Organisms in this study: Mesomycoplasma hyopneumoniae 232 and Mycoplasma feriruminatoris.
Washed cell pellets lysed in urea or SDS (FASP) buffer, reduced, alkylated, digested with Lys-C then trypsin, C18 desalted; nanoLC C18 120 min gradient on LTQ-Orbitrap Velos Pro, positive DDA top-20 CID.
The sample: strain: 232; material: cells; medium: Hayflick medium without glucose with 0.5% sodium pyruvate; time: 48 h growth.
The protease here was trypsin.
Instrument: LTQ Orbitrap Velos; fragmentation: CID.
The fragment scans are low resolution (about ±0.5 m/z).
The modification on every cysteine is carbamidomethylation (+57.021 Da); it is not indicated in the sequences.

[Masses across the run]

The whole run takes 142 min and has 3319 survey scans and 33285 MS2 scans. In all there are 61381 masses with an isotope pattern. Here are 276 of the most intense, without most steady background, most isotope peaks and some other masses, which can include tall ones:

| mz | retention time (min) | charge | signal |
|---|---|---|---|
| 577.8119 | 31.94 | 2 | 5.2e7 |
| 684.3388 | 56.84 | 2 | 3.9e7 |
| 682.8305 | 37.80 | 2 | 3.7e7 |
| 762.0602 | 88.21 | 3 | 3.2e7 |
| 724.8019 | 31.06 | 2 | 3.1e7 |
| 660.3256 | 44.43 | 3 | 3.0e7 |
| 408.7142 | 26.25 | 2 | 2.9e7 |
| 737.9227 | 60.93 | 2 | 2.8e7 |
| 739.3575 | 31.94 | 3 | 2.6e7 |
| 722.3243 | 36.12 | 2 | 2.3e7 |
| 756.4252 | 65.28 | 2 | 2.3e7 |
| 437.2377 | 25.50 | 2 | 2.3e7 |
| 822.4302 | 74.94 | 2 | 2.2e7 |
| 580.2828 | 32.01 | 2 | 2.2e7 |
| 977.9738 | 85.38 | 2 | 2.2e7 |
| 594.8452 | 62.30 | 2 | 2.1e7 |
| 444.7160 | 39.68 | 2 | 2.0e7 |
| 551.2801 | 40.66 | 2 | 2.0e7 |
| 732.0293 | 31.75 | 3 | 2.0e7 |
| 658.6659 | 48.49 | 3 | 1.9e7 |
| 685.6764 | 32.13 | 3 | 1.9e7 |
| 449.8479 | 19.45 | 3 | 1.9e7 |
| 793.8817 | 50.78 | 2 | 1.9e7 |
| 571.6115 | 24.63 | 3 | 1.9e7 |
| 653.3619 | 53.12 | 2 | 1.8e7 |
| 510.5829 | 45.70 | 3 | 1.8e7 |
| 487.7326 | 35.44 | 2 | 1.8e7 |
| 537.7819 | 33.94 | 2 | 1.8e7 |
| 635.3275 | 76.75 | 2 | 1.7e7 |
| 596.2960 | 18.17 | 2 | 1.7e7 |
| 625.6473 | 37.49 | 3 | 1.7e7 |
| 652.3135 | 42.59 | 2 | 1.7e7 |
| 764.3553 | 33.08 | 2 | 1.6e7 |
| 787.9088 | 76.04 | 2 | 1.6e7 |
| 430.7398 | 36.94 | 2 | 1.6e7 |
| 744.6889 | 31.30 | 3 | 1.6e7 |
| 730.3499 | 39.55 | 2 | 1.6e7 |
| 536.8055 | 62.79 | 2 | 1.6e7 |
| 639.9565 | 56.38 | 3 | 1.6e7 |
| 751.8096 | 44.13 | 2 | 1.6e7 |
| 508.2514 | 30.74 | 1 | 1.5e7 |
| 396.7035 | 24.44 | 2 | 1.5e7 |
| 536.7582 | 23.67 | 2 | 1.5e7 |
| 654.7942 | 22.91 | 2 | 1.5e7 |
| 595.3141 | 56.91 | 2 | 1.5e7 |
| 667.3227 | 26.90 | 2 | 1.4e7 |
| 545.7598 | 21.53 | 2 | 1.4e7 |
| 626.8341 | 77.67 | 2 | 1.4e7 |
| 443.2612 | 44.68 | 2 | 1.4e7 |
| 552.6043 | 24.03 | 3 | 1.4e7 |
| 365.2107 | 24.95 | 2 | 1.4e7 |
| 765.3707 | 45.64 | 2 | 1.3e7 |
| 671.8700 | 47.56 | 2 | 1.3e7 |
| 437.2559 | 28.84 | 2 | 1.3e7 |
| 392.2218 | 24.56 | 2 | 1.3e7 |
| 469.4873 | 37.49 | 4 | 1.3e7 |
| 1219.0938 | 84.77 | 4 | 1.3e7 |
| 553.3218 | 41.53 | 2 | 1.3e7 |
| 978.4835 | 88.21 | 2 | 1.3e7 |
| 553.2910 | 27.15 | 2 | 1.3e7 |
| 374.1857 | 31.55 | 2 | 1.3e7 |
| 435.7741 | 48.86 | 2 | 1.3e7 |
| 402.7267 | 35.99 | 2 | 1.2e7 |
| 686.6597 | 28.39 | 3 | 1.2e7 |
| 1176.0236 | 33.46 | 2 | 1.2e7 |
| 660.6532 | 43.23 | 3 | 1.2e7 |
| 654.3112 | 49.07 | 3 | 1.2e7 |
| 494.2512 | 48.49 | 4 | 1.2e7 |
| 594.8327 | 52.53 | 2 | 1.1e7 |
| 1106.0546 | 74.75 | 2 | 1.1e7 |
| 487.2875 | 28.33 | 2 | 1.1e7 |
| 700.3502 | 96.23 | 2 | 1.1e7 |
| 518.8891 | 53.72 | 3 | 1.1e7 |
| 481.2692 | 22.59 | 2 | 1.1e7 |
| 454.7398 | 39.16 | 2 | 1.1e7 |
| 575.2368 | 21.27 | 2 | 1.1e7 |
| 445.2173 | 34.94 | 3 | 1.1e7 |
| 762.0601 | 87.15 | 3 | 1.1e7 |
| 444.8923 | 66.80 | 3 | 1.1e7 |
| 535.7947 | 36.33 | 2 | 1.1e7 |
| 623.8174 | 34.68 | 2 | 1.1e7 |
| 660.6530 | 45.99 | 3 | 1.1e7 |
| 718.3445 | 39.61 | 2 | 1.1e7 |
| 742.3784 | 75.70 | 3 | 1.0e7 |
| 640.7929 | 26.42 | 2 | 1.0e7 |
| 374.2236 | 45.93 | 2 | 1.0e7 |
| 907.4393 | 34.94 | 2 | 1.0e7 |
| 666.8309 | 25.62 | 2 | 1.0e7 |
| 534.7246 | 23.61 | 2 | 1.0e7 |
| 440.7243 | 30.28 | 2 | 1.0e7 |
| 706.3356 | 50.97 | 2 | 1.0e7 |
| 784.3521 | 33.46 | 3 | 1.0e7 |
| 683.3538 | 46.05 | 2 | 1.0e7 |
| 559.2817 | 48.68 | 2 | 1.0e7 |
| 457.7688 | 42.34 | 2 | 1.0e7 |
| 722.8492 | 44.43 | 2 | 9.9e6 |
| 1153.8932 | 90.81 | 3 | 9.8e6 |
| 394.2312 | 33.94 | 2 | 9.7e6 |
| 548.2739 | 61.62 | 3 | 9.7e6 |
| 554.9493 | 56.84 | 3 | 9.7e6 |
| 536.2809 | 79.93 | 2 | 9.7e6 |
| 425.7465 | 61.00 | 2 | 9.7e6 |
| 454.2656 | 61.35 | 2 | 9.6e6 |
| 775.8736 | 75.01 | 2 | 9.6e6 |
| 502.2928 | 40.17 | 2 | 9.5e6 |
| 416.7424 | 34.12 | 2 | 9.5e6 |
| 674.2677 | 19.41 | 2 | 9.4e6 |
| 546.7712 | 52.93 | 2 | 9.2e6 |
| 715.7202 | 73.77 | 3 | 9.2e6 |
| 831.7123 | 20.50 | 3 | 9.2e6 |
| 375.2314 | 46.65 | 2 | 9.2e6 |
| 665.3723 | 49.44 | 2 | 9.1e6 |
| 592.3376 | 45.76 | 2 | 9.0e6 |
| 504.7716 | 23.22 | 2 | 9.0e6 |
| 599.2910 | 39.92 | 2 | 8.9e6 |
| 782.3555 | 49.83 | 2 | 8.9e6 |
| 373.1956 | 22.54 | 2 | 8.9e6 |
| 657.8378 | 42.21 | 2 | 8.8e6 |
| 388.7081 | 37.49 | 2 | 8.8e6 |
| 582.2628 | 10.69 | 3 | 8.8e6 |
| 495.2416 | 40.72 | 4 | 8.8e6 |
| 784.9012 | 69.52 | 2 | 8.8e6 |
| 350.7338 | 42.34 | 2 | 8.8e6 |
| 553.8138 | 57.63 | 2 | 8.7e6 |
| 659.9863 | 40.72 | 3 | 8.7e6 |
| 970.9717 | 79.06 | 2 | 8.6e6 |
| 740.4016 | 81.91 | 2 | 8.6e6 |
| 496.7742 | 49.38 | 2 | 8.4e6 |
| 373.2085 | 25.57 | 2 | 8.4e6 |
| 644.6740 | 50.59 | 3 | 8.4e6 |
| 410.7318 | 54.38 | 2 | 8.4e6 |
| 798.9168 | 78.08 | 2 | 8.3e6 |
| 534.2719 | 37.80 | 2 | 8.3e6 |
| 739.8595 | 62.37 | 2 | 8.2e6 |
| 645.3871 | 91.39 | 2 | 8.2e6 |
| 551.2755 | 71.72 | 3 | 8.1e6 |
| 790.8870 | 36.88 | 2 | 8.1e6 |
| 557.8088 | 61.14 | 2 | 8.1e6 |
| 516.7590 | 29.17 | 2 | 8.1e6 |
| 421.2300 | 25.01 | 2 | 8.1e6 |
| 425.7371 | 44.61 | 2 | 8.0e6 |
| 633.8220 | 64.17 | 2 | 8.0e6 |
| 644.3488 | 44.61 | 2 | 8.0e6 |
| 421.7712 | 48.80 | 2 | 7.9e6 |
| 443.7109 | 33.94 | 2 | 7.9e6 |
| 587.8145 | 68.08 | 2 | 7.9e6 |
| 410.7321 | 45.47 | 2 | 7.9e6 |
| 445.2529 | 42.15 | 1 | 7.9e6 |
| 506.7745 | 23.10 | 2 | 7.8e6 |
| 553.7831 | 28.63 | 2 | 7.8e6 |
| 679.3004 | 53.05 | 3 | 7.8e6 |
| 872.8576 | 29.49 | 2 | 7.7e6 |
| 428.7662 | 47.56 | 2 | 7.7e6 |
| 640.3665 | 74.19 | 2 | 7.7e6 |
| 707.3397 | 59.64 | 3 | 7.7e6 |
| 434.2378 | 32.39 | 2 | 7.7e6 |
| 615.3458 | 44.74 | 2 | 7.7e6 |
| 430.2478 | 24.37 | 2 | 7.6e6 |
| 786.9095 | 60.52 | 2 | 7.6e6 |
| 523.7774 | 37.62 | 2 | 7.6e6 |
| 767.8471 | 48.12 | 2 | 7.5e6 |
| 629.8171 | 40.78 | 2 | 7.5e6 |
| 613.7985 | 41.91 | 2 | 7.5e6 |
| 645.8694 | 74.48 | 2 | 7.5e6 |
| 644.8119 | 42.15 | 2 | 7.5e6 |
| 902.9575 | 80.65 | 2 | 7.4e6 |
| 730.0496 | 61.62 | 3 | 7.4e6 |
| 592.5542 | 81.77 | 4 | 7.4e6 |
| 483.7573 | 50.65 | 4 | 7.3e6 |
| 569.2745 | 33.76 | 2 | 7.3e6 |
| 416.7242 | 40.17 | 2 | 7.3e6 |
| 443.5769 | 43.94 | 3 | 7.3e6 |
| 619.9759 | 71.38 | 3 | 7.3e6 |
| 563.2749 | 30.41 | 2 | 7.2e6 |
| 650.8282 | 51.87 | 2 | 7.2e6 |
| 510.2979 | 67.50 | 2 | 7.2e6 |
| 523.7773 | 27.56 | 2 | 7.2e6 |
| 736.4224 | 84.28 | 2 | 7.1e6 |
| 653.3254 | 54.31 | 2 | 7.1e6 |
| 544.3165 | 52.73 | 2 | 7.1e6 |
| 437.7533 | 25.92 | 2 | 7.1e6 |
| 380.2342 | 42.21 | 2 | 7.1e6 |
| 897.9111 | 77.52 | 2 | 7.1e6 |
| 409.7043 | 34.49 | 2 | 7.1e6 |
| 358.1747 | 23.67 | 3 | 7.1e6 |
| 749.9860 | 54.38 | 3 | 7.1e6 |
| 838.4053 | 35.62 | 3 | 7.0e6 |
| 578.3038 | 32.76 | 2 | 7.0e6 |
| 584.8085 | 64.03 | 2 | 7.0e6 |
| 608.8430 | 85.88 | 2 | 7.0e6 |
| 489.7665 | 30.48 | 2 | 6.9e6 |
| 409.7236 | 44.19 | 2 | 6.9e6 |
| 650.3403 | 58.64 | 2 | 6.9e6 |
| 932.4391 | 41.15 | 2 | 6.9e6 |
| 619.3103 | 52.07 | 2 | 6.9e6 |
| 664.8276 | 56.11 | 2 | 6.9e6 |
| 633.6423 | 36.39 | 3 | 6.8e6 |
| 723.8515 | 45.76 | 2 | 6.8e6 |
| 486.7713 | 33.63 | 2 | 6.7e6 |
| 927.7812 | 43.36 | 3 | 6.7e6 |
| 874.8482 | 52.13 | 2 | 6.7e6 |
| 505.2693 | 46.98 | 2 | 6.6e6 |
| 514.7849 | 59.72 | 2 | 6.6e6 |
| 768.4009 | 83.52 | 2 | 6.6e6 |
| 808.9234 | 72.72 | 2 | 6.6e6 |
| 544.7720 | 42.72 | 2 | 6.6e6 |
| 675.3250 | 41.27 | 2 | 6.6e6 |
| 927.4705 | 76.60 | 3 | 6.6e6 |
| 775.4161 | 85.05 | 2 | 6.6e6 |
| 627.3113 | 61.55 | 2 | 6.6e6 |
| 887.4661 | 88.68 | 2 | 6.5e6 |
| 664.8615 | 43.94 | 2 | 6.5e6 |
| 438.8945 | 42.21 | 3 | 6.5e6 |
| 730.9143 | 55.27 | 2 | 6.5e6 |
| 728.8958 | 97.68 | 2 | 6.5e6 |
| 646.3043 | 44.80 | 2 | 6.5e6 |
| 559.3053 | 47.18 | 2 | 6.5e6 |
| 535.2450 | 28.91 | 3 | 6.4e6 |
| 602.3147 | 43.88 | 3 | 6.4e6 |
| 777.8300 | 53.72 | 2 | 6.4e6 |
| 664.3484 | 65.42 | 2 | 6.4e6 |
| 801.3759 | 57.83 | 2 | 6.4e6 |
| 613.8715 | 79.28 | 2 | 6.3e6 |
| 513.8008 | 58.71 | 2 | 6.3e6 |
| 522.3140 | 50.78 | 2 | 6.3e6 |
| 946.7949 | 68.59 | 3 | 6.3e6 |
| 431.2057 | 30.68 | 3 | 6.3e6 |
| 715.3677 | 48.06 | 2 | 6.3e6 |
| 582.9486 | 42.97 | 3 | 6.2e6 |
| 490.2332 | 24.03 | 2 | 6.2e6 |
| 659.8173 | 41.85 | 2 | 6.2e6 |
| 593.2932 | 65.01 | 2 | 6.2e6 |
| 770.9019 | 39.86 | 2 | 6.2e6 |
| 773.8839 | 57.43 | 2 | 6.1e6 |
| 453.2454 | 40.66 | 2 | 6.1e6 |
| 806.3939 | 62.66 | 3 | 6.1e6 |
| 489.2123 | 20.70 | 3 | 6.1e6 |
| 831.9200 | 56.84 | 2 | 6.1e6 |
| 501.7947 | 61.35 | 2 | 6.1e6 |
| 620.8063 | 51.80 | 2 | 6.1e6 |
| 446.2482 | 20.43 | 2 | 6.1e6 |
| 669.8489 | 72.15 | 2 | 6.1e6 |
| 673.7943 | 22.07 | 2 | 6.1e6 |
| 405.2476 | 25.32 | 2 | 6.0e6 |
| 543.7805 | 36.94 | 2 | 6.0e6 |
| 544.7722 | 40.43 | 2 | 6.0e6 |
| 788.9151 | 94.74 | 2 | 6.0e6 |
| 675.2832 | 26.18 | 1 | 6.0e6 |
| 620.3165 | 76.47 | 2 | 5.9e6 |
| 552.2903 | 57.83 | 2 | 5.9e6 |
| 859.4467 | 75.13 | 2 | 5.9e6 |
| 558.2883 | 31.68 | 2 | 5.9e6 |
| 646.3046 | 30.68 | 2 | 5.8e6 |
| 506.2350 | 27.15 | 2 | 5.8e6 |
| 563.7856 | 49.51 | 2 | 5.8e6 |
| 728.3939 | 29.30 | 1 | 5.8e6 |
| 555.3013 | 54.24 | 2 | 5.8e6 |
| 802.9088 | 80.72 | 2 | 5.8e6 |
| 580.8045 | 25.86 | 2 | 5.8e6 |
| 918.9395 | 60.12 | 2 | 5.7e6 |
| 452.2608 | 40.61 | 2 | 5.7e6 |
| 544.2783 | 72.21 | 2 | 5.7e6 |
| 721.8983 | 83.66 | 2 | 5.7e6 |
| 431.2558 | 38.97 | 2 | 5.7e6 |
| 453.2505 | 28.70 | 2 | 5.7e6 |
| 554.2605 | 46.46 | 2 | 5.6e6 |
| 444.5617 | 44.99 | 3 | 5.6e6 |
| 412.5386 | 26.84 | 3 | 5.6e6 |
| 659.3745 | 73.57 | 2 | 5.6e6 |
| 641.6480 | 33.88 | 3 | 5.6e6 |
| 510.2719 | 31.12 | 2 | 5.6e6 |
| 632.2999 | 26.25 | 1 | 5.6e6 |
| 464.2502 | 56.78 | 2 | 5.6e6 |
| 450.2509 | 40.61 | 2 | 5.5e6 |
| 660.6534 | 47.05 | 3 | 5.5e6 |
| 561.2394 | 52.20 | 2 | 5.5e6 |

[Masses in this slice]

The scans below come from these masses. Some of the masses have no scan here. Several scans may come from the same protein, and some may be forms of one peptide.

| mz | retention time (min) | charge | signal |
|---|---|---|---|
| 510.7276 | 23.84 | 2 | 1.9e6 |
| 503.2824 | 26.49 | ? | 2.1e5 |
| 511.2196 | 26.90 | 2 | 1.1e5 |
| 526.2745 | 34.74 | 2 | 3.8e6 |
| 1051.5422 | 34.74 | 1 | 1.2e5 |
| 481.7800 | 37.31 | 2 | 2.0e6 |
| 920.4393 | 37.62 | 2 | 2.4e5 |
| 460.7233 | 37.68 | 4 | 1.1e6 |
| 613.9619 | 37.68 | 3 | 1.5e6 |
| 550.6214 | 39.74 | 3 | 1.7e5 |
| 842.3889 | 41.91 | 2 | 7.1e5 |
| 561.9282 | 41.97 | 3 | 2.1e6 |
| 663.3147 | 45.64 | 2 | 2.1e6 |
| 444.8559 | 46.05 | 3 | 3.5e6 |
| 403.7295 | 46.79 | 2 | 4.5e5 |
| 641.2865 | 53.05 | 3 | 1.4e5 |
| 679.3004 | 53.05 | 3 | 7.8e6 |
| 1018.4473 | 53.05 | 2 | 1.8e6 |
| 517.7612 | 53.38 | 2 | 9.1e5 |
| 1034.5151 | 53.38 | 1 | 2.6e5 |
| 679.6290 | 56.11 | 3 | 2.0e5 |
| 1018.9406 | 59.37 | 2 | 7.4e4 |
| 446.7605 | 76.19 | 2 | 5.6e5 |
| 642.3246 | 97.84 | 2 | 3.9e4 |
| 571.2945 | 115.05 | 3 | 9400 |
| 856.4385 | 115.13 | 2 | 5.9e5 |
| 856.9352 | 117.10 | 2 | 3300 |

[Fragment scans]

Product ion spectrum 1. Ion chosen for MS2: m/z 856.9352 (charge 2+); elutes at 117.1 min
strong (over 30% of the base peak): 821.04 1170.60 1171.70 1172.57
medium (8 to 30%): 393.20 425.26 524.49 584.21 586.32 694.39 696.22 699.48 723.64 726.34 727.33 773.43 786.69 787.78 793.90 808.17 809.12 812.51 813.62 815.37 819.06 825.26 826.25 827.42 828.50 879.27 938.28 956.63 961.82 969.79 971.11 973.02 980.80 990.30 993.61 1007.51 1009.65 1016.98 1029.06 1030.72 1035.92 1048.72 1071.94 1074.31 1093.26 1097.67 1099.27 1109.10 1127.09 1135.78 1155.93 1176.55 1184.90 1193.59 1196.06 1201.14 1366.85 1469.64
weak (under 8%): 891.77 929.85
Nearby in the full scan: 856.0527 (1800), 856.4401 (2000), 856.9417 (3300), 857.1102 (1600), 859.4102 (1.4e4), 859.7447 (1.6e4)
Peptide candidates:
- EIVSLPIFDN[+0.9840]FDFR 40%
- none of these 60%
Source protein: Surface lipoprotein (p65, Q5ZZN0, Mesomycoplasma hyopneumoniae), if the peptide is right
Matched peaks: 584.21 [y4] | 699.48 [y5] | 1074.31 [y8] | 1171.70 [y9] | 586.32 [y9++] | 1172.57 [y9 isotope]

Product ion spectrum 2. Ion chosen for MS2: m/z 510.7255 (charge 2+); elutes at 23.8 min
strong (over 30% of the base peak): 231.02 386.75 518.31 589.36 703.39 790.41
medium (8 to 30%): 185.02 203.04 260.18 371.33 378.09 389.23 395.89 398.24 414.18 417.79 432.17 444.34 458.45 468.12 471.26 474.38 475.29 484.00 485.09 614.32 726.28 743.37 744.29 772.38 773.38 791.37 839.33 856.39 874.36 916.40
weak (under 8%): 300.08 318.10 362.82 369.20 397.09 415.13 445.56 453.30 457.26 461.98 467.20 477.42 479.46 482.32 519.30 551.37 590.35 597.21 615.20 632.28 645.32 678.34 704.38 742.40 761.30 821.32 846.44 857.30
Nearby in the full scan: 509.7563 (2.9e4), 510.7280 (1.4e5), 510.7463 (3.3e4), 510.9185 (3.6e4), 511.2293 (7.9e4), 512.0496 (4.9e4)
Peptide candidates:
- DDSNAEELK 99%
Source protein: Surface lipoprotein (p65, Q5ZZN0, Mesomycoplasma hyopneumoniae)
Matched peaks: 260.18 [y2] | 389.23 [y3] | 518.31 [y4] | 589.36 [y5] | 703.39 [y6] | 790.41 [y7] | 395.89 [y7++] | 453.30 [y8++] | 231.02 [b2] | 318.10 [b3] | 432.17 [b4] | 632.28 [b6] | 761.30 [b7] | 874.36 [b8] | 371.33 [y3-H2O] | 772.38 [y7-H2O] | 386.75 [y7-H2O++] | 300.08 [b3-H2O] | 414.18 [b4-H2O] | 614.32 [b6-H2O] | 744.29 [b7-NH3] | 856.39 [b8-H2O] | 203.04 [a2] | 846.44 [a8] | 519.30 [y4 isotope] | 590.35 [y5 isotope] | 704.38 [y6 isotope] | 791.37 [y7 isotope]

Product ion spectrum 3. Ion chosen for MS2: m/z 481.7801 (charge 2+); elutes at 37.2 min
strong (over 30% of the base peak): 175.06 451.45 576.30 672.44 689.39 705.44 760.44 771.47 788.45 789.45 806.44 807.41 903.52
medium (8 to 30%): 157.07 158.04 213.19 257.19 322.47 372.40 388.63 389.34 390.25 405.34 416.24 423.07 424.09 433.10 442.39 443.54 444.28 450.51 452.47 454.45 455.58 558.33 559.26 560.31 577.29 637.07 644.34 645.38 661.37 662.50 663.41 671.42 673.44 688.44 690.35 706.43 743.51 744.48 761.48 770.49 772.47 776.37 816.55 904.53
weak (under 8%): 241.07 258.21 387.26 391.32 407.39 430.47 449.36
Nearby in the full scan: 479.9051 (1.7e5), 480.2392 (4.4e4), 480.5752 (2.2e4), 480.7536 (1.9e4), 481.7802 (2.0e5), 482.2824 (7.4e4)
Peptide candidates:
- RTFGNIVR 99%
Source protein: Surface lipoprotein (p65, Q5ZZN0, Mesomycoplasma hyopneumoniae)
Matched peaks: 175.06 [y1] | 705.44 [y6] | 806.44 [y7] | 258.21 [b2] | 405.34 [b3] | 576.30 [b5] | 689.39 [b6] | 788.45 [b7] | 157.07 [y1-H2O] | 257.19 [y2-NH3] | 241.07 [b2-NH3] | 444.28 [b4-H2O] | 559.26 [b5-NH3] | 671.42 [b6-H2O] | 770.49 [b7-H2O] | 661.37 [a6] | 558.33 [y5 or b5-H2O] | 560.31 [b5-NH3 isotope] | 577.29 [b5 isotope] | 690.35 [b6 isotope] | 706.43 [y6 isotope] | 789.45 [b7 isotope] | 807.41 [y7 isotope]

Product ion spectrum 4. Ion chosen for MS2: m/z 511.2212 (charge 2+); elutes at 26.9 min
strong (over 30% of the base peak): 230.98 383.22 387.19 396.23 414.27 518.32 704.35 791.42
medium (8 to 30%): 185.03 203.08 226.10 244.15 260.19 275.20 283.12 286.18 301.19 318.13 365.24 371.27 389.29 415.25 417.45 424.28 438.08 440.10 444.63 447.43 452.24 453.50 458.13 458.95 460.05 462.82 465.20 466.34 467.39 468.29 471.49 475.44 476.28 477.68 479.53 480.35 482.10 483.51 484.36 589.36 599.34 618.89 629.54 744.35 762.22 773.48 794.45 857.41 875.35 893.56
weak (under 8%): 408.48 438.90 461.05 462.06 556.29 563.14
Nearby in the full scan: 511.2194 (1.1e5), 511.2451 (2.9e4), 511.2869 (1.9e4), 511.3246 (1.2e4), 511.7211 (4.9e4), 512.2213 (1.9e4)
Compared with scan 2, the neutral mass is about 0.99 Da heavier. Recurring here: scan 2's b2, b3, y2, y3, y4, y5 and y7++.
Peptide candidates:
- DDSN[+0.9840]AEELK 99%
Source protein: Surface lipoprotein (p65, Q5ZZN0, Mesomycoplasma hyopneumoniae)
Matched peaks: 260.19 [y2] | 389.29 [y3] | 518.32 [y4] | 589.36 [y5] | 704.35 [y6] | 791.42 [y7] | 396.23 [y7++] | 230.98 [b2] | 318.13 [b3] | 762.22 [b7] | 875.35 [b8] | 371.27 [y3-H2O] | 744.35 [b7-H2O] | 857.41 [b8-H2O] | 203.08 [a2]

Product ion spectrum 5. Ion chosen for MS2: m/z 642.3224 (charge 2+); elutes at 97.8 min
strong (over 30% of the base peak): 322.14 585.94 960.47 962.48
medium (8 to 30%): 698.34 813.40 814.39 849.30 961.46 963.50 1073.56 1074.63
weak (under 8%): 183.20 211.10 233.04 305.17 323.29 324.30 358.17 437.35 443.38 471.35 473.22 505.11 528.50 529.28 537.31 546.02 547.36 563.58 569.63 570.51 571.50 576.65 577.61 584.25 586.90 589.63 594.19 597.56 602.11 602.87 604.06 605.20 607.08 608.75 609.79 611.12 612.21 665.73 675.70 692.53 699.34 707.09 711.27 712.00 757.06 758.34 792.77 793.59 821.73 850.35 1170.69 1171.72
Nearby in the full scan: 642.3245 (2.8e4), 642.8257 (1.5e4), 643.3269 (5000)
Peptide candidates:
- LPIFDNFDFR 99%
Source protein: Surface lipoprotein (p65, Q5ZZN0, Mesomycoplasma hyopneumoniae)
Matched peaks: 322.14 [y2] | 437.35 [y3] | 584.25 [y4] | 698.34 [y5] | 813.40 [y6] | 960.47 [y7] | 1073.56 [y8] | 537.31 [y8++] | 1170.69 [y9] | 585.94 [y9++] | 211.10 [b2] | 471.35 [b4] | 962.48 [b8] | 305.17 [y2-NH3] | 183.20 [a2] | 443.38 [a4] | 699.34 [y5 isotope] | 814.39 [y6 isotope] | 961.46 [y7 isotope] | 963.50 [b8 isotope] | 1074.63 [y8 isotope] | 1171.72 [y9 isotope]

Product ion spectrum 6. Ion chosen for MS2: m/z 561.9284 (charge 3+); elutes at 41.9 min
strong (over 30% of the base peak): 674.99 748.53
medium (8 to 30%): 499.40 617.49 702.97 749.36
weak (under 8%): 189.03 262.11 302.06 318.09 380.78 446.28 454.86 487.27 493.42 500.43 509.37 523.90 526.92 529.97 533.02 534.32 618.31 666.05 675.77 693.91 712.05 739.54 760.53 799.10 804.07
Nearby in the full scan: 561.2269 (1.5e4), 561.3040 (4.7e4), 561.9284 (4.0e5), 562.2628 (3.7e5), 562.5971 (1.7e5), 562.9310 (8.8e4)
Peptide candidates:
- STFDTDQEAAIKDDK 99%
Source protein: Surface lipoprotein (p65, Q5ZZN0, Mesomycoplasma hyopneumoniae)
Matched peaks: 262.11 [y2] | 617.49 [y11++] | 674.99 [y12++] | 748.53 [y13++] | 499.40 [y13+++] | 533.02 [y14+++] | 189.03 [b2] | 712.05 [b13++] | 739.54 [y13-H2O++] | 702.97 [b13-H2O++]

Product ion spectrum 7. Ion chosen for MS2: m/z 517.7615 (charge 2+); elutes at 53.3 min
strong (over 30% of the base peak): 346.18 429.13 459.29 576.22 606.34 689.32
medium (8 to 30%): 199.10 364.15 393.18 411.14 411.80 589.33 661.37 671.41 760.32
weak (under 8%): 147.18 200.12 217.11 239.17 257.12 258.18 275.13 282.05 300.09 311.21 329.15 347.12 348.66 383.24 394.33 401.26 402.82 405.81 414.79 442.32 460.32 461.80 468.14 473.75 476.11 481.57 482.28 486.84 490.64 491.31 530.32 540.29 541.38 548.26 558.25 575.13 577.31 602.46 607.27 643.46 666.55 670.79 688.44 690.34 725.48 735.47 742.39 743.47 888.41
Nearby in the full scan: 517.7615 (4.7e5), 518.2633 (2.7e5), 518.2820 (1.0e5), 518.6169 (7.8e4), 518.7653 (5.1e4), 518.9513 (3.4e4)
Peptide candidates:
- [-17.0265]-QTSEFIAQK 99%
Source protein: Surface lipoprotein (p65, Q5ZZN0, Mesomycoplasma hyopneumoniae)
Matched peaks: 275.13 [y2] | 346.18 [y3] | 459.29 [y4] | 606.34 [y5] | 735.47 [y6] | 411.80 [y7++] | 300.09 [b3] | 429.13 [b4] | 576.22 [b5] | 689.32 [b6] | 760.32 [b7] | 888.41 [b8] | 257.12 [y2-H2O] | 258.18 [y2-NH3] | 329.15 [y3-NH3] | 442.32 [y4-NH3] | 589.33 [y5-NH3] | 282.05 [b3-H2O] | 411.14 [b4-H2O] | 558.25 [b5-H2O] | 671.41 [b6-H2O] | 742.39 [b7-H2O] | 548.26 [a5] | 661.37 [a6] | 460.32 [y4 isotope] | 577.31 [b5 isotope] | 607.27 [y5 isotope] | 690.34 [b6 isotope] | 743.47 [b7-H2O isotope]

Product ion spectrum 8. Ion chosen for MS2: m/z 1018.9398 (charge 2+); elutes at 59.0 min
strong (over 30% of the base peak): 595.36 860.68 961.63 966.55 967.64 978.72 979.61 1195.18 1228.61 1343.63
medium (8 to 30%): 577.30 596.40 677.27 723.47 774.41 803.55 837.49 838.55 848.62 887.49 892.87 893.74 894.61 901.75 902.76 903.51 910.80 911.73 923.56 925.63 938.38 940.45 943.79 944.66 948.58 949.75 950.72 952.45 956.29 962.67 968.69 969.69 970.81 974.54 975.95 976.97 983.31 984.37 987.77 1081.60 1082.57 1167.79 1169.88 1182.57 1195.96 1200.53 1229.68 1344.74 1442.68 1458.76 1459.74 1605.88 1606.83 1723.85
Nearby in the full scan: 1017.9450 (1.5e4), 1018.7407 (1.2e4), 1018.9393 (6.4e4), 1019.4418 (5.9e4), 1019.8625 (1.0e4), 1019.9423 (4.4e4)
Peptide candidates:
- N[+0.9840]TTNFDDFDENKPTYSK 75%
- NTTN[+0.9840]FDDFDENKPTYSK 25%
Source protein: Surface lipoprotein (p65, Q5ZZN0, Mesomycoplasma hyopneumoniae)
Matched peaks for the first candidate: 595.36 [y5] | 723.47 [y6] | 837.49 [y7] | 966.55 [y8] | 1081.60 [y9] | 1228.61 [y10] | 1343.63 [y11] | 1458.76 [y12] | 1605.88 [y13] | 803.55 [y13++] | 860.68 [y14++] | 961.63 [y16++] | 956.29 [b8] | 1200.53 [b10] | 1442.68 [b12] | 577.30 [y5-H2O] | 677.27 [b6-NH3] | 938.38 [b8-H2O] | 596.40 [y5 isotope] | 838.55 [y7 isotope] | 1082.57 [y9 isotope] | 1229.68 [y10 isotope] | 1344.74 [y11 isotope] | 1459.74 [y12 isotope] | 1606.83 [y13 isotope]

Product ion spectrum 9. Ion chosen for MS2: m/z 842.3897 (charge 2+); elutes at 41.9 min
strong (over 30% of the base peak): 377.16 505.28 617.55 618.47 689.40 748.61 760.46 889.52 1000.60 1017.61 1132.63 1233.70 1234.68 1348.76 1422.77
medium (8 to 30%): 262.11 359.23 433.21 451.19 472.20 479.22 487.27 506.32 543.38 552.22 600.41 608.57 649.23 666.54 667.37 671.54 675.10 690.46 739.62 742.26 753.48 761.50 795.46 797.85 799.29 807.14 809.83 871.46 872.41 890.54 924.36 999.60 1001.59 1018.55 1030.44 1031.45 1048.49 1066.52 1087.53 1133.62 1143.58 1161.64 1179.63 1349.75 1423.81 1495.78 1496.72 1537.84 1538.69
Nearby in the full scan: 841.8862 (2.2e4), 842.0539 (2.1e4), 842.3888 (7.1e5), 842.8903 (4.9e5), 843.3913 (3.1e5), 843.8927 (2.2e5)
The same neutral mass as scan 6, in a different charge state and at about the same time. Shared peaks include that scan's y2, y11++, y12++ and y13++.
Peptide candidates:
- STFDTDQEAAIKDDK 99%
Source protein: Surface lipoprotein (p65, Q5ZZN0, Mesomycoplasma hyopneumoniae)
Matched peaks: 262.11 [y2] | 377.16 [y3] | 505.28 [y4] | 618.47 [y5] | 689.40 [y6] | 760.46 [y7] | 889.52 [y8] | 1017.61 [y9] | 1132.63 [y10] | 1233.70 [y11] | 617.55 [y11++] | 1348.76 [y12] | 675.10 [y12++] | 1495.78 [y13] | 748.61 [y13++] | 451.19 [b4] | 552.22 [b5] | 667.37 [b6] | 795.46 [b7] | 924.36 [b8] | 1066.52 [b10] | 1179.63 [b11] | 1422.77 [b13] | 1537.84 [b14] | 359.23 [y3-H2O] | 487.27 [y4-H2O] | 600.41 [y5-H2O] | 671.54 [y6-H2O] | 999.60 [y9-H2O] | 1000.60 [y9-NH3] | 608.57 [y11-H2O++] | 739.62 [y13-H2O++] | 433.21 [b4-H2O] | 649.23 [b6-H2O] | 1048.49 [b10-H2O] | 1161.64 [b11-H2O] | 506.32 [y4 isotope] | 690.46 [y6 isotope] | 761.50 [y7 isotope] | 890.54 [y8 isotope] | 1001.59 [y9-NH3 isotope] | 1018.55 [y9 isotope] | 1133.62 [y10 isotope] | 1234.68 [y11 isotope] | 1349.75 [y12 isotope] | 1423.81 [b13 isotope] | 1496.72 [y13 isotope] | 1538.69 [b14 isotope]

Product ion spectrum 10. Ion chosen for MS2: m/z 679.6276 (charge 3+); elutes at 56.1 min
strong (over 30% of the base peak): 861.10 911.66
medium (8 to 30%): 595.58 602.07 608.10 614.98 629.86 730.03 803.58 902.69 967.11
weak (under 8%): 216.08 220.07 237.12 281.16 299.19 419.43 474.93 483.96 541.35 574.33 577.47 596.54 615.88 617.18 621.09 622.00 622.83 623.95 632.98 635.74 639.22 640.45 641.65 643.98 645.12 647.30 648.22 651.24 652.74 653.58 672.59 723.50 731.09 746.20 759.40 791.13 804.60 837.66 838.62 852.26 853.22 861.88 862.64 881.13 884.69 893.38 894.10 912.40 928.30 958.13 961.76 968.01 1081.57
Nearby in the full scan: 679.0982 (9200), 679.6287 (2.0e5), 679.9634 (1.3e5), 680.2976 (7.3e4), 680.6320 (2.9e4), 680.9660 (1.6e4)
Peptide candidates:
- NTTN[+0.9840]FDDFDENKPTYSK 90%
- NTTNFDDFDEN[+0.9840]KPTYSK 5%
Source protein: Surface lipoprotein (p65, Q5ZZN0, Mesomycoplasma hyopneumoniae)
Matched peaks for the first candidate: 595.58 [y5] | 419.43 [y7++] | 483.96 [y8++] | 541.35 [y9++] | 614.98 [y10++] | 672.59 [y11++] | 730.03 [y12++] | 803.58 [y13++] | 861.10 [y14++] | 911.66 [y15++] | 608.10 [y15+++] | 902.69 [b15++ or y15-H2O++] | 596.54 [y5 isotope]

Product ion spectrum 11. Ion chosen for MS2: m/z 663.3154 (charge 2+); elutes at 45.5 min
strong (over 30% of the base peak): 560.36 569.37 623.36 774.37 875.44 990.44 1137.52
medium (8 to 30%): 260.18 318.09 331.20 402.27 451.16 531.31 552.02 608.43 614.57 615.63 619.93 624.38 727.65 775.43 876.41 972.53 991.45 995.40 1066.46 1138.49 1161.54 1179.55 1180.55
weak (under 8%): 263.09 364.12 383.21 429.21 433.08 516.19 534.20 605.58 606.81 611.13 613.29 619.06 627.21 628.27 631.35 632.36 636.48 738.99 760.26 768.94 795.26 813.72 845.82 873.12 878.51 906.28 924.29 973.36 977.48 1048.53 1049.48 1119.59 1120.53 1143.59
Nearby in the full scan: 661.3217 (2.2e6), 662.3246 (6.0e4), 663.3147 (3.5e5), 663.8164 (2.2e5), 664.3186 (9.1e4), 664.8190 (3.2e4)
Relative to scan 9, the neutral mass is about 358.15 Da lighter. Shared peaks include scan 9's b4, b7, b8, b10 and b11. Moved by the same mass: that scan's y5 to 260.18 (y2 here), y6 to 331.20 (y3 here), y7 to 402.27 (y4 here), y8 to 531.31 (y5 here), y10 to 774.37 (y7 here).
Peptide candidates:
- STFDTDQEAAIK 99%
Source protein: Surface lipoprotein (p65, Q5ZZN0, Mesomycoplasma hyopneumoniae)
Matched peaks: 260.18 [y2] | 331.20 [y3] | 402.27 [y4] | 531.31 [y5] | 774.37 [y7] | 875.44 [y8] | 990.44 [y9] | 1137.52 [y10] | 569.37 [y10++] | 619.93 [y11++] | 451.16 [b4] | 795.26 [b7] | 924.29 [b8] | 995.40 [b9] | 1066.46 [b10] | 1179.55 [b11] | 972.53 [y9-H2O] | 1119.59 [y10-H2O] | 560.36 [y10-H2O++] | 318.09 [b3-H2O] | 433.08 [b4-H2O] | 534.20 [b5-H2O] | 906.28 [b8-H2O] | 977.48 [b9-H2O] | 1048.53 [b10-H2O] | 1161.54 [b11-H2O] | 775.43 [y7 isotope] | 876.41 [y8 isotope] | 991.45 [y9 isotope] | 1138.49 [y10 isotope] | 1180.55 [b11 isotope]

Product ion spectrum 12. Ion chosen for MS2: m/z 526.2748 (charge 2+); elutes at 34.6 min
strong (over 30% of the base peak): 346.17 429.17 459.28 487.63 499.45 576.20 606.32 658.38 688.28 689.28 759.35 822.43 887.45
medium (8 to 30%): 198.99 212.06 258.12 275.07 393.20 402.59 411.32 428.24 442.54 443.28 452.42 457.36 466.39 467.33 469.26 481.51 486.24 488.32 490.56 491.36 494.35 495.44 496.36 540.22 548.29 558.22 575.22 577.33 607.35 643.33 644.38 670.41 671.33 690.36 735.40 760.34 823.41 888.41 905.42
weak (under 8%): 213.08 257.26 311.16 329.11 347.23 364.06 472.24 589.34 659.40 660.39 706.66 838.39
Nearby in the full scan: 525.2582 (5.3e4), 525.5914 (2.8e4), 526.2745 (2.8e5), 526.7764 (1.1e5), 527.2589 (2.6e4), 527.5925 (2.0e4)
Relative to scan 7, the neutral mass is about 17.03 Da heavier. Shared peaks include scan 7's y2, y3, y4, y5 and y6. Moved by the same mass: scan 7's b8 to 905.42.
Peptide candidates:
- QTSEFIAQK 99%
Source protein: Surface lipoprotein (p65, Q5ZZN0, Mesomycoplasma hyopneumoniae)
Matched peaks: 275.07 [y2] | 346.17 [y3] | 459.28 [y4] | 606.32 [y5] | 735.40 [y6] | 822.43 [y7] | 905.42 [b8] | 257.26 [y2-H2O] | 258.12 [y2-NH3] | 329.11 [y3-NH3] | 589.34 [y5-NH3] | 212.06 [b2-H2O] | 428.24 [b4-H2O] | 429.17 [b4-NH3] | 575.22 [b5-H2O] | 576.20 [b5-NH3] | 688.28 [b6-H2O] | 759.35 [b7-H2O] | 887.45 [b8-H2O] | 577.33 [b5-NH3 isotope] | 607.35 [y5 isotope] | 823.41 [y7 isotope]

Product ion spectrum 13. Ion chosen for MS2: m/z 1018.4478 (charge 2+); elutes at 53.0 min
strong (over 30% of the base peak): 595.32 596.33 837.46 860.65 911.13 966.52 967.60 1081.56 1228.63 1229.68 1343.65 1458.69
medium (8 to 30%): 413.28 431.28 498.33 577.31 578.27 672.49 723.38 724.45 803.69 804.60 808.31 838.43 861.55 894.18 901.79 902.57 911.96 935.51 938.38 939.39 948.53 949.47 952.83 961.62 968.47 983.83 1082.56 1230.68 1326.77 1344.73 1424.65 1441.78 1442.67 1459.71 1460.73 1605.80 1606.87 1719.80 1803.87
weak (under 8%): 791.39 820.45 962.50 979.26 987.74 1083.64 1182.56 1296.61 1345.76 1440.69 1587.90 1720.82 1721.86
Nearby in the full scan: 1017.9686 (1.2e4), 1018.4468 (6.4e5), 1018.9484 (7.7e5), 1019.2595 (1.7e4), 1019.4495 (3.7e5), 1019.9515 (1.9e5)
Against scan 10, the neutral mass is about 0.98 Da lighter. The peaks in common include that scan's y5, y11++, y13++ and y14++.
Peptide candidates:
- NTTNFDDFDENKPTYSK 99%
Source protein: Surface lipoprotein (p65, Q5ZZN0, Mesomycoplasma hyopneumoniae)
Matched peaks: 498.33 [y4] | 595.32 [y5] | 723.38 [y6] | 837.46 [y7] | 966.52 [y8] | 1081.56 [y9] | 1228.63 [y10] | 1343.65 [y11] | 672.49 [y11++] | 1458.69 [y12] | 1605.80 [y13] | 803.69 [y13++] | 1719.80 [y14] | 860.65 [y14++] | 911.13 [y15++] | 961.62 [y16++] | 431.28 [b4] | 808.31 [b7] | 577.31 [y5-H2O] | 820.45 [y7-NH3] | 948.53 [y8-H2O] | 1440.69 [y12-H2O] | 1587.90 [y13-H2O] | 1803.87 [y15-NH3] | 413.28 [b4-H2O] | 791.39 [b7-NH3] | 938.38 [b8-NH3] | 1182.56 [b10-NH3] | 1296.61 [b11-NH3] | 1424.65 [b12-NH3] | 596.33 [y5 isotope] | 724.45 [y6 isotope] | 838.43 [y7 isotope] | 967.60 [y8 isotope] | 1082.56 [y9 isotope] | 1229.68 [y10 isotope] | 1344.73 [y11 isotope] | 1459.71 [y12 isotope] | 1606.87 [y13 isotope] | 1720.82 [y14 isotope]

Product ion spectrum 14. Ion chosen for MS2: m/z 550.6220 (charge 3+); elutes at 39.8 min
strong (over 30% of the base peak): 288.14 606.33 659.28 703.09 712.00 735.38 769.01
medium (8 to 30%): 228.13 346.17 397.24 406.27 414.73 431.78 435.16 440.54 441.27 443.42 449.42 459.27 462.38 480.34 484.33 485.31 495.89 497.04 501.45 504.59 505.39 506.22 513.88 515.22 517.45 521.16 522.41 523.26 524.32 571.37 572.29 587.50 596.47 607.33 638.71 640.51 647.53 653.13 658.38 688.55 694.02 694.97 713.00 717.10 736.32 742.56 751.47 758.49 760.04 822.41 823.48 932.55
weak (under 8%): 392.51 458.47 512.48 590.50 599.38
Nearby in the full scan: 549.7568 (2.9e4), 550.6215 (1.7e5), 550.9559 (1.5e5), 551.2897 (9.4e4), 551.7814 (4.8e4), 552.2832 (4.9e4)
Against scan 12, the neutral mass is about 598.31 Da heavier. Shared peaks include scan 12's y3, y4, y5, y6 and y7.
Peptide candidates:
- LNENKQTSEFIAQK 99%
Source protein: Surface lipoprotein (p65, Q5ZZN0, Mesomycoplasma hyopneumoniae)
Matched peaks: 346.17 [y3] | 459.27 [y4] | 606.33 [y5] | 735.38 [y6] | 822.41 [y7] | 462.38 [y8++] | 590.50 [y10++] | 647.53 [y11++] | 712.00 [y12++] | 769.01 [y13++] | 228.13 [b2] | 599.38 [b5] | 414.73 [b7++] | 458.47 [b8++] | 596.47 [b10++] | 688.55 [b12++] | 441.27 [y4-H2O] | 513.88 [b9-H2O++] | 607.33 [y5 isotope] | 736.32 [y6 isotope] | 823.48 [y7 isotope]

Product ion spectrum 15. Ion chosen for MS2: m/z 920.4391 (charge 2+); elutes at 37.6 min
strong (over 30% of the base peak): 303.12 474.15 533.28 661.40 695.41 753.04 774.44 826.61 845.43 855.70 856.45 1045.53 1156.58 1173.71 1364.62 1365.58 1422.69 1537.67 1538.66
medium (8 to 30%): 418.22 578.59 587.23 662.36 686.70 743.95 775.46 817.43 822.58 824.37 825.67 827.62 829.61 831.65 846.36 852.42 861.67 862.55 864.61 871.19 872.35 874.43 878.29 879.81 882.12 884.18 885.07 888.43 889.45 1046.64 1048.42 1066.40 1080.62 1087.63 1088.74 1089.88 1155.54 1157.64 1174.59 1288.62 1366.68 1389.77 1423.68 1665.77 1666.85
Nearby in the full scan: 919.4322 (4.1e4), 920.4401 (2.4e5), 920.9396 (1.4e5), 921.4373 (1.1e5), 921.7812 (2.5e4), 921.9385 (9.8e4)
Against scan 9, this peptide measures about 156.10 Da heavier. Recurring here: scan 9's b10, b13 and b14. Shifted by that mass: scan 9's y2 to 418.22 (y3 here), y3 to 533.28 (y4 here), y4 to 661.40 (y5 here), y5 to 774.44 (y6 here), y6 to 845.43 (y7 here).
Peptide candidates:
- STFDTDQEAAIKDDKR 99%
Source protein: Surface lipoprotein (p65, Q5ZZN0, Mesomycoplasma hyopneumoniae)
Matched peaks: 303.12 [y2] | 418.22 [y3] | 533.28 [y4] | 661.40 [y5] | 774.44 [y6] | 845.43 [y7] | 1045.53 [y9] | 1173.71 [y10] | 587.23 [y10++] | 1288.62 [y11] | 1389.77 [y12] | 695.41 [y12++] | 753.04 [y13++] | 826.61 [y14++] | 1066.40 [b10] | 1422.69 [b13] | 1537.67 [b14] | 1665.77 [b15] | 1156.58 [y10-NH3] | 817.43 [y14-H2O++] | 1048.42 [b10-H2O] | 662.36 [y5 isotope] | 775.46 [y6 isotope] | 846.36 [y7 isotope] | 1046.64 [y9 isotope] | 1157.64 [y10-NH3 isotope] | 1174.59 [y10 isotope] | 1423.68 [b13 isotope] | 1538.66 [b14 isotope] | 1666.85 [b15 isotope]

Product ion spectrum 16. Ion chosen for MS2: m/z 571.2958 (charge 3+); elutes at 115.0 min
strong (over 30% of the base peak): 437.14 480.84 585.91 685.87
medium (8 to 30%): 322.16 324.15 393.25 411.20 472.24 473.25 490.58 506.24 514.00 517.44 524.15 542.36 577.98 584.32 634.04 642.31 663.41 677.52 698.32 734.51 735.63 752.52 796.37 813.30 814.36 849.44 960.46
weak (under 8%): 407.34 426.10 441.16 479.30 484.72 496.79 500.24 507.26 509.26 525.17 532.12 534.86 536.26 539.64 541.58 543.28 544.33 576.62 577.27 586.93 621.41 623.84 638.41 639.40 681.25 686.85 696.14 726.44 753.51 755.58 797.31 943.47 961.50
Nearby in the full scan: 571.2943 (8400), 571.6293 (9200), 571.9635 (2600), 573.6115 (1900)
Compared with scan 5, this peptide measures about 428.24 Da heavier. The peaks in common include scan 5's y2, y3, y4, y5, y6, y7 and y9++. Shifted by that mass: that scan's b2 to 639.40 (b6 here).
Peptide candidates:
- EIVSLPIFDNFDFR 99%
Source protein: Surface lipoprotein (p65, Q5ZZN0, Mesomycoplasma hyopneumoniae)
Matched peaks: 322.16 [y2] | 437.14 [y3] | 584.32 [y4] | 698.32 [y5] | 813.30 [y6] | 960.46 [y7] | 480.84 [y7++] | 585.91 [y9++] | 642.31 [y10++] | 685.87 [y11++] | 735.63 [y12++] | 542.36 [b5] | 639.40 [b6] | 752.52 [b7] | 638.41 [b11++] | 796.37 [y6-NH3] | 324.15 [b3-H2O] | 411.20 [b4-H2O] | 621.41 [b6-H2O] | 753.51 [b7 isotope] | 797.31 [y6-NH3 isotope] | 814.36 [y6 isotope] | 961.50 [y7 isotope]

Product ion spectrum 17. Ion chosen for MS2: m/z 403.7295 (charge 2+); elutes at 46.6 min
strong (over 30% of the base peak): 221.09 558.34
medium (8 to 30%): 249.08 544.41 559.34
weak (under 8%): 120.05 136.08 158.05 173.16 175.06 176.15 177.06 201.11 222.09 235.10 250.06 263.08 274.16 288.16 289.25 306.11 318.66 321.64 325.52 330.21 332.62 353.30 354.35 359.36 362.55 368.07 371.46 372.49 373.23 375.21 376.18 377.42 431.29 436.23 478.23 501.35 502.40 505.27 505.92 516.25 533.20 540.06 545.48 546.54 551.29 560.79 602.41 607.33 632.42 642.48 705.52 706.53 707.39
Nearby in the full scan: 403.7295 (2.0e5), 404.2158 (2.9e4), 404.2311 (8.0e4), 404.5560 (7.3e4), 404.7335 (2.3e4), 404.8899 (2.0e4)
Relative to scan 3, the neutral mass is about 156.10 Da lighter. Shared peaks include scan 3's y1 and y6. Moved by the same mass: that scan's b3 to 249.08 (b2 here).
Peptide candidates:
- TFGNIVR 95%
Source protein: Surface lipoprotein (p65, Q5ZZN0, Mesomycoplasma hyopneumoniae)
Matched peaks: 175.06 [y1] | 274.16 [y2] | 501.35 [y4] | 558.34 [y5] | 705.52 [y6] | 353.30 [y6++] | 249.08 [b2] | 306.11 [b3] | 288.16 [b3-H2O] | 221.09 [a2] | 505.27 [a5] | 502.40 [y4 isotope] | 559.34 [y5 isotope] | 706.53 [y6 isotope]

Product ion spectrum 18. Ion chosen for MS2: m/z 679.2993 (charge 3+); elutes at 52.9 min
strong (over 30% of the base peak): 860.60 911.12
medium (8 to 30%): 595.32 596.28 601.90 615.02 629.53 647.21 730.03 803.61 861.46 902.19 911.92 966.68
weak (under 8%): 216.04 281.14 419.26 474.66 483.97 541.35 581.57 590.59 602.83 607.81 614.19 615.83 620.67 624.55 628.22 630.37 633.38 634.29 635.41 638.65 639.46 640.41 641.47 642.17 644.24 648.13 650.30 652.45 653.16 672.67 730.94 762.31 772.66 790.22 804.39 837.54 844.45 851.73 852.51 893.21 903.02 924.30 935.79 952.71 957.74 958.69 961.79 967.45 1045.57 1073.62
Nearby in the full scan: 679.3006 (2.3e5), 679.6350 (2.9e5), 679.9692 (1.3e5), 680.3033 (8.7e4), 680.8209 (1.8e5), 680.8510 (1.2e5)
The same neutral mass as scan 13, in a different charge state and at about the same time. Shared peaks include that scan's y5, y7, y8, y13++, y14++ and y15++.
Peptide candidates:
- NTTNFDDFDENKPTYSK 99%
Source protein: Surface lipoprotein (p65, Q5ZZN0, Mesomycoplasma hyopneumoniae)
Matched peaks: 595.32 [y5] | 837.54 [y7] | 966.68 [y8] | 483.97 [y8++] | 541.35 [y9++] | 615.02 [y10++] | 730.03 [y12++] | 803.61 [y13++] | 860.60 [y14++] | 911.12 [y15++] | 790.22 [b7-H2O] | 902.19 [b15++ or y15-H2O++]

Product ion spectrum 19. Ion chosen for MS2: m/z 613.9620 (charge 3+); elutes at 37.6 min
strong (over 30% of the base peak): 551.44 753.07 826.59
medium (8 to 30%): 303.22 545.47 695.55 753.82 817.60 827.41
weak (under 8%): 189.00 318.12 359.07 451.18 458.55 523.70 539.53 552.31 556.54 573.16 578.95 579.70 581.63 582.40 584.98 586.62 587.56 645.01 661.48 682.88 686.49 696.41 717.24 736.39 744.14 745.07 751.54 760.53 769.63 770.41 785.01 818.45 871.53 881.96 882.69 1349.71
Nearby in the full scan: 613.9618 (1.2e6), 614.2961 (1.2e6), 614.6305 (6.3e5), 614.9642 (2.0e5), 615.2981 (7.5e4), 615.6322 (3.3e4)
The same neutral mass as scan 15, at another charge and at about the same time. Shared peaks include that scan's y2, y5, y10++, y12++, y13++ and y14++.
Peptide candidates:
- STFDTDQEAAIKDDKR 99%
Source protein: Surface lipoprotein (p65, Q5ZZN0, Mesomycoplasma hyopneumoniae)
Matched peaks: 303.22 [y2] | 661.48 [y5] | 587.56 [y10++] | 645.01 [y11++] | 695.55 [y12++] | 753.07 [y13++] | 826.59 [y14++] | 551.44 [y14+++] | 584.98 [y15+++] | 189.00 [b2] | 769.63 [b14++] | 817.60 [y14-H2O++] | 545.47 [y14-H2O+++] | 318.12 [b3-H2O] | 760.53 [b14-H2O++]

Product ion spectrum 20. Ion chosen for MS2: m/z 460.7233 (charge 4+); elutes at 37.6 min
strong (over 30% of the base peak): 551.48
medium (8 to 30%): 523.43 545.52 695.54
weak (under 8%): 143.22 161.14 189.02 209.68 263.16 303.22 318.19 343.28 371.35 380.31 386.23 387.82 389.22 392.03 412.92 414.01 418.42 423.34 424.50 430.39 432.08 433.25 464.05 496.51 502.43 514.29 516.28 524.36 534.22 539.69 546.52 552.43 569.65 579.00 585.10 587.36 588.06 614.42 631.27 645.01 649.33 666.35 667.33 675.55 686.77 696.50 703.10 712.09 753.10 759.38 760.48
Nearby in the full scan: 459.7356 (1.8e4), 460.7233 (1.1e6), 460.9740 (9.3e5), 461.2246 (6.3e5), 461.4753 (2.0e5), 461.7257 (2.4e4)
The same neutral mass as scan 19, at another charge and at about the same time. The peaks in common include that scan's b2, y2, y10++, y11++, y12++, y13++, y14+++ and y15+++.
Peptide candidates:
- STFDTDQEAAIKDDKR 99%
Source protein: Surface lipoprotein (p65, Q5ZZN0, Mesomycoplasma hyopneumoniae)
Matched peaks: 303.22 [y2] | 209.68 [y3++] | 387.82 [y6++] | 523.43 [y9++] | 587.36 [y10++] | 392.03 [y10+++] | 645.01 [y11++] | 695.54 [y12++] | 753.10 [y13++] | 502.43 [y13+++] | 551.48 [y14+++] | 585.10 [y15+++] | 189.02 [b2] | 545.52 [y14-H2O+++]

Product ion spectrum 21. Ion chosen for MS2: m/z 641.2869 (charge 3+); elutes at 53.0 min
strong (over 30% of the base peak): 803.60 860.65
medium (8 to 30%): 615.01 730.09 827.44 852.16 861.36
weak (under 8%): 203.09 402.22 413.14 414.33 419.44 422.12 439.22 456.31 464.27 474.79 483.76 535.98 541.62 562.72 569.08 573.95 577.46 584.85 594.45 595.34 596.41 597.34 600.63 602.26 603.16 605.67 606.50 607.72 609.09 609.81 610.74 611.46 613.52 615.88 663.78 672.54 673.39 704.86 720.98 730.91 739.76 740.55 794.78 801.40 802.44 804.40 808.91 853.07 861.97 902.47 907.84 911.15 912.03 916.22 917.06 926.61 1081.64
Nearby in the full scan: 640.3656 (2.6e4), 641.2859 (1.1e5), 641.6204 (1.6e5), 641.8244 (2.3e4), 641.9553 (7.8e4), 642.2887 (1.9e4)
Relative to scan 18, this peptide measures about 114.04 Da lighter. The two peak together, so the shorter may have broken off the longer in the ion source. Shared peaks include scan 18's y5, y10++, y12++, y13++, y14++ and y15++.
Peptide candidates:
- TTNFDDFDENKPTYSK 99%
Source protein: Surface lipoprotein (p65, Q5ZZN0, Mesomycoplasma hyopneumoniae)
Matched peaks: 595.34 [y5] | 615.01 [y10++] | 672.54 [y11++] | 730.09 [y12++] | 803.60 [y13++] | 860.65 [y14++] | 911.15 [y15++] | 607.72 [y15+++] | 464.27 [b4] | 852.16 [y14-NH3++]

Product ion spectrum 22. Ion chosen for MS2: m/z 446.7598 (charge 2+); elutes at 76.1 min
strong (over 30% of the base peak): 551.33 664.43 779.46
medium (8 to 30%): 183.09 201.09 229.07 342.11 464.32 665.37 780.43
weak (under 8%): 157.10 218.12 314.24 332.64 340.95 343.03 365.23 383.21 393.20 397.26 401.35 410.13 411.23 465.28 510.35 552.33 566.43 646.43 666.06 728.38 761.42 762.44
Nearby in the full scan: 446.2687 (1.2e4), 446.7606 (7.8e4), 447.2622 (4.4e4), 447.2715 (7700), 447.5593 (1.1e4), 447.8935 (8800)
Peptide candidates:
- IDLSVFAK 99%
Source protein: Surface lipoprotein (p65, Q5ZZN0, Mesomycoplasma hyopneumoniae)
Matched peaks: 218.12 [y2] | 365.23 [y3] | 464.32 [y4] | 551.33 [y5] | 664.43 [y6] | 332.64 [y6++] | 779.46 [y7] | 229.07 [b2] | 342.11 [b3] | 761.42 [y7-H2O] | 411.23 [b4-H2O] | 201.09 [a2 or y2-NH3] | 465.28 [y4 isotope] | 552.33 [y5 isotope] | 665.37 [y6 isotope] | 780.43 [y7 isotope]

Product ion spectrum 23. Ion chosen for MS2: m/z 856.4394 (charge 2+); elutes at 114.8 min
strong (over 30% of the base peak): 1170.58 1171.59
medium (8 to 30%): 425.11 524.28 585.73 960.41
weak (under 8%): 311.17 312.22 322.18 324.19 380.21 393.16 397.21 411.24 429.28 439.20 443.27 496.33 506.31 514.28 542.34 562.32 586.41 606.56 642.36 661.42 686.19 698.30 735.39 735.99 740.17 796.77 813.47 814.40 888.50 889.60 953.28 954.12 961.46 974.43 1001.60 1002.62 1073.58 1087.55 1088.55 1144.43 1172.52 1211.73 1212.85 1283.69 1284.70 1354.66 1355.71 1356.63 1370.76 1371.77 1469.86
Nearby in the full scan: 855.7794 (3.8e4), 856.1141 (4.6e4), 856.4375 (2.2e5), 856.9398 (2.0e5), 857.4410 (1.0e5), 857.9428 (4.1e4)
The same neutral mass as scan 16, at another charge and at about the same time. Shared peaks include that scan's b5, y2, y5, y6, y7, y9++ and y10++.
Peptide candidates:
- EIVSLPIFDNFDFR 99%
Source protein: Surface lipoprotein (p65, Q5ZZN0, Mesomycoplasma hyopneumoniae)
Matched peaks: 322.18 [y2] | 698.30 [y5] | 813.47 [y6] | 960.41 [y7] | 1170.58 [y9] | 585.73 [y9++] | 1283.69 [y10] | 642.36 [y10++] | 1370.76 [y11] | 542.34 [b5] | 411.24 [b4-H2O] | 524.28 [b5-H2O] | 514.28 [a5] | 814.40 [y6 isotope] | 961.46 [y7 isotope] | 1171.59 [y9 isotope] | 1284.70 [y10 isotope] | 1371.77 [y11 isotope]

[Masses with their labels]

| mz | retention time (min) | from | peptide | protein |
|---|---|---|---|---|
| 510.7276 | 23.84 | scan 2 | DDSNAEELK | p65 |
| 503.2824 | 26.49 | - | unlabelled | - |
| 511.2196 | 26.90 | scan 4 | DDSN[+0.9840]AEELK | p65 |
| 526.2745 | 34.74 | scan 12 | QTSEFIAQK | p65 |
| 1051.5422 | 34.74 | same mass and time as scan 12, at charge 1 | QTSEFIAQK | p65 |
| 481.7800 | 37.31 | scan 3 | RTFGNIVR | p65 |
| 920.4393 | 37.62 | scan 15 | STFDTDQEAAIKDDKR | p65 |
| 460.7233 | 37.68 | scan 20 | STFDTDQEAAIKDDKR | p65 |
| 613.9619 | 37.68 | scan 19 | STFDTDQEAAIKDDKR | p65 |
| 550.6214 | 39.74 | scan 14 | LNENKQTSEFIAQK | p65 |
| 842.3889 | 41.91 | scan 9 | STFDTDQEAAIKDDK | p65 |
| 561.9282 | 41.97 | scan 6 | STFDTDQEAAIKDDK | p65 |
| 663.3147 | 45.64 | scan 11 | STFDTDQEAAIK | p65 |
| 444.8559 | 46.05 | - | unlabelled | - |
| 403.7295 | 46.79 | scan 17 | TFGNIVR | p65 |
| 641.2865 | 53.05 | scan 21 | TTNFDDFDENKPTYSK | p65 |
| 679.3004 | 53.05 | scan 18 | NTTNFDDFDENKPTYSK | p65 |
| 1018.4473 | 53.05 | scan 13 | NTTNFDDFDENKPTYSK | p65 |
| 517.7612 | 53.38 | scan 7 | [-17.0265]-QTSEFIAQK | p65 |
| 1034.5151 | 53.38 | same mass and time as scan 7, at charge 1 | [-17.0265]-QTSEFIAQK | p65 |
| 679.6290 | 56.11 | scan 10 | NTTN[+0.9840]FDDFDENKPTYSK (site uncertain) | p65 |
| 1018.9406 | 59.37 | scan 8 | N[+0.9840]TTNFDDFDENKPTYSK (site uncertain) | p65 |
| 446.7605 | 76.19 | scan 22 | IDLSVFAK | p65 |
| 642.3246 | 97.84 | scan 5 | LPIFDNFDFR | p65 |
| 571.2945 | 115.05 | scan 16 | EIVSLPIFDNFDFR | p65 |
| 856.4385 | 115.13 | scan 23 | EIVSLPIFDNFDFR | p65 |
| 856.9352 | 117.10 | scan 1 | EIVSLPIFDN[+0.9840]FDFR (only a guess) | p65, if the peptide is right |

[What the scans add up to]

- Scans 2, 3, 4, 5, 6, 7, 8, 9, 10, 11, 12, 13, 14, 15, 16, 17, 18, 19, 20, 21, 22 and 23: 13 peptides of Surface lipoprotein (p65, Q5ZZN0, Mesomycoplasma hyopneumoniae). These scans cover residues 349-374, 376-383 and 392-442 of its 627 residues. Scan 1 may belong here too.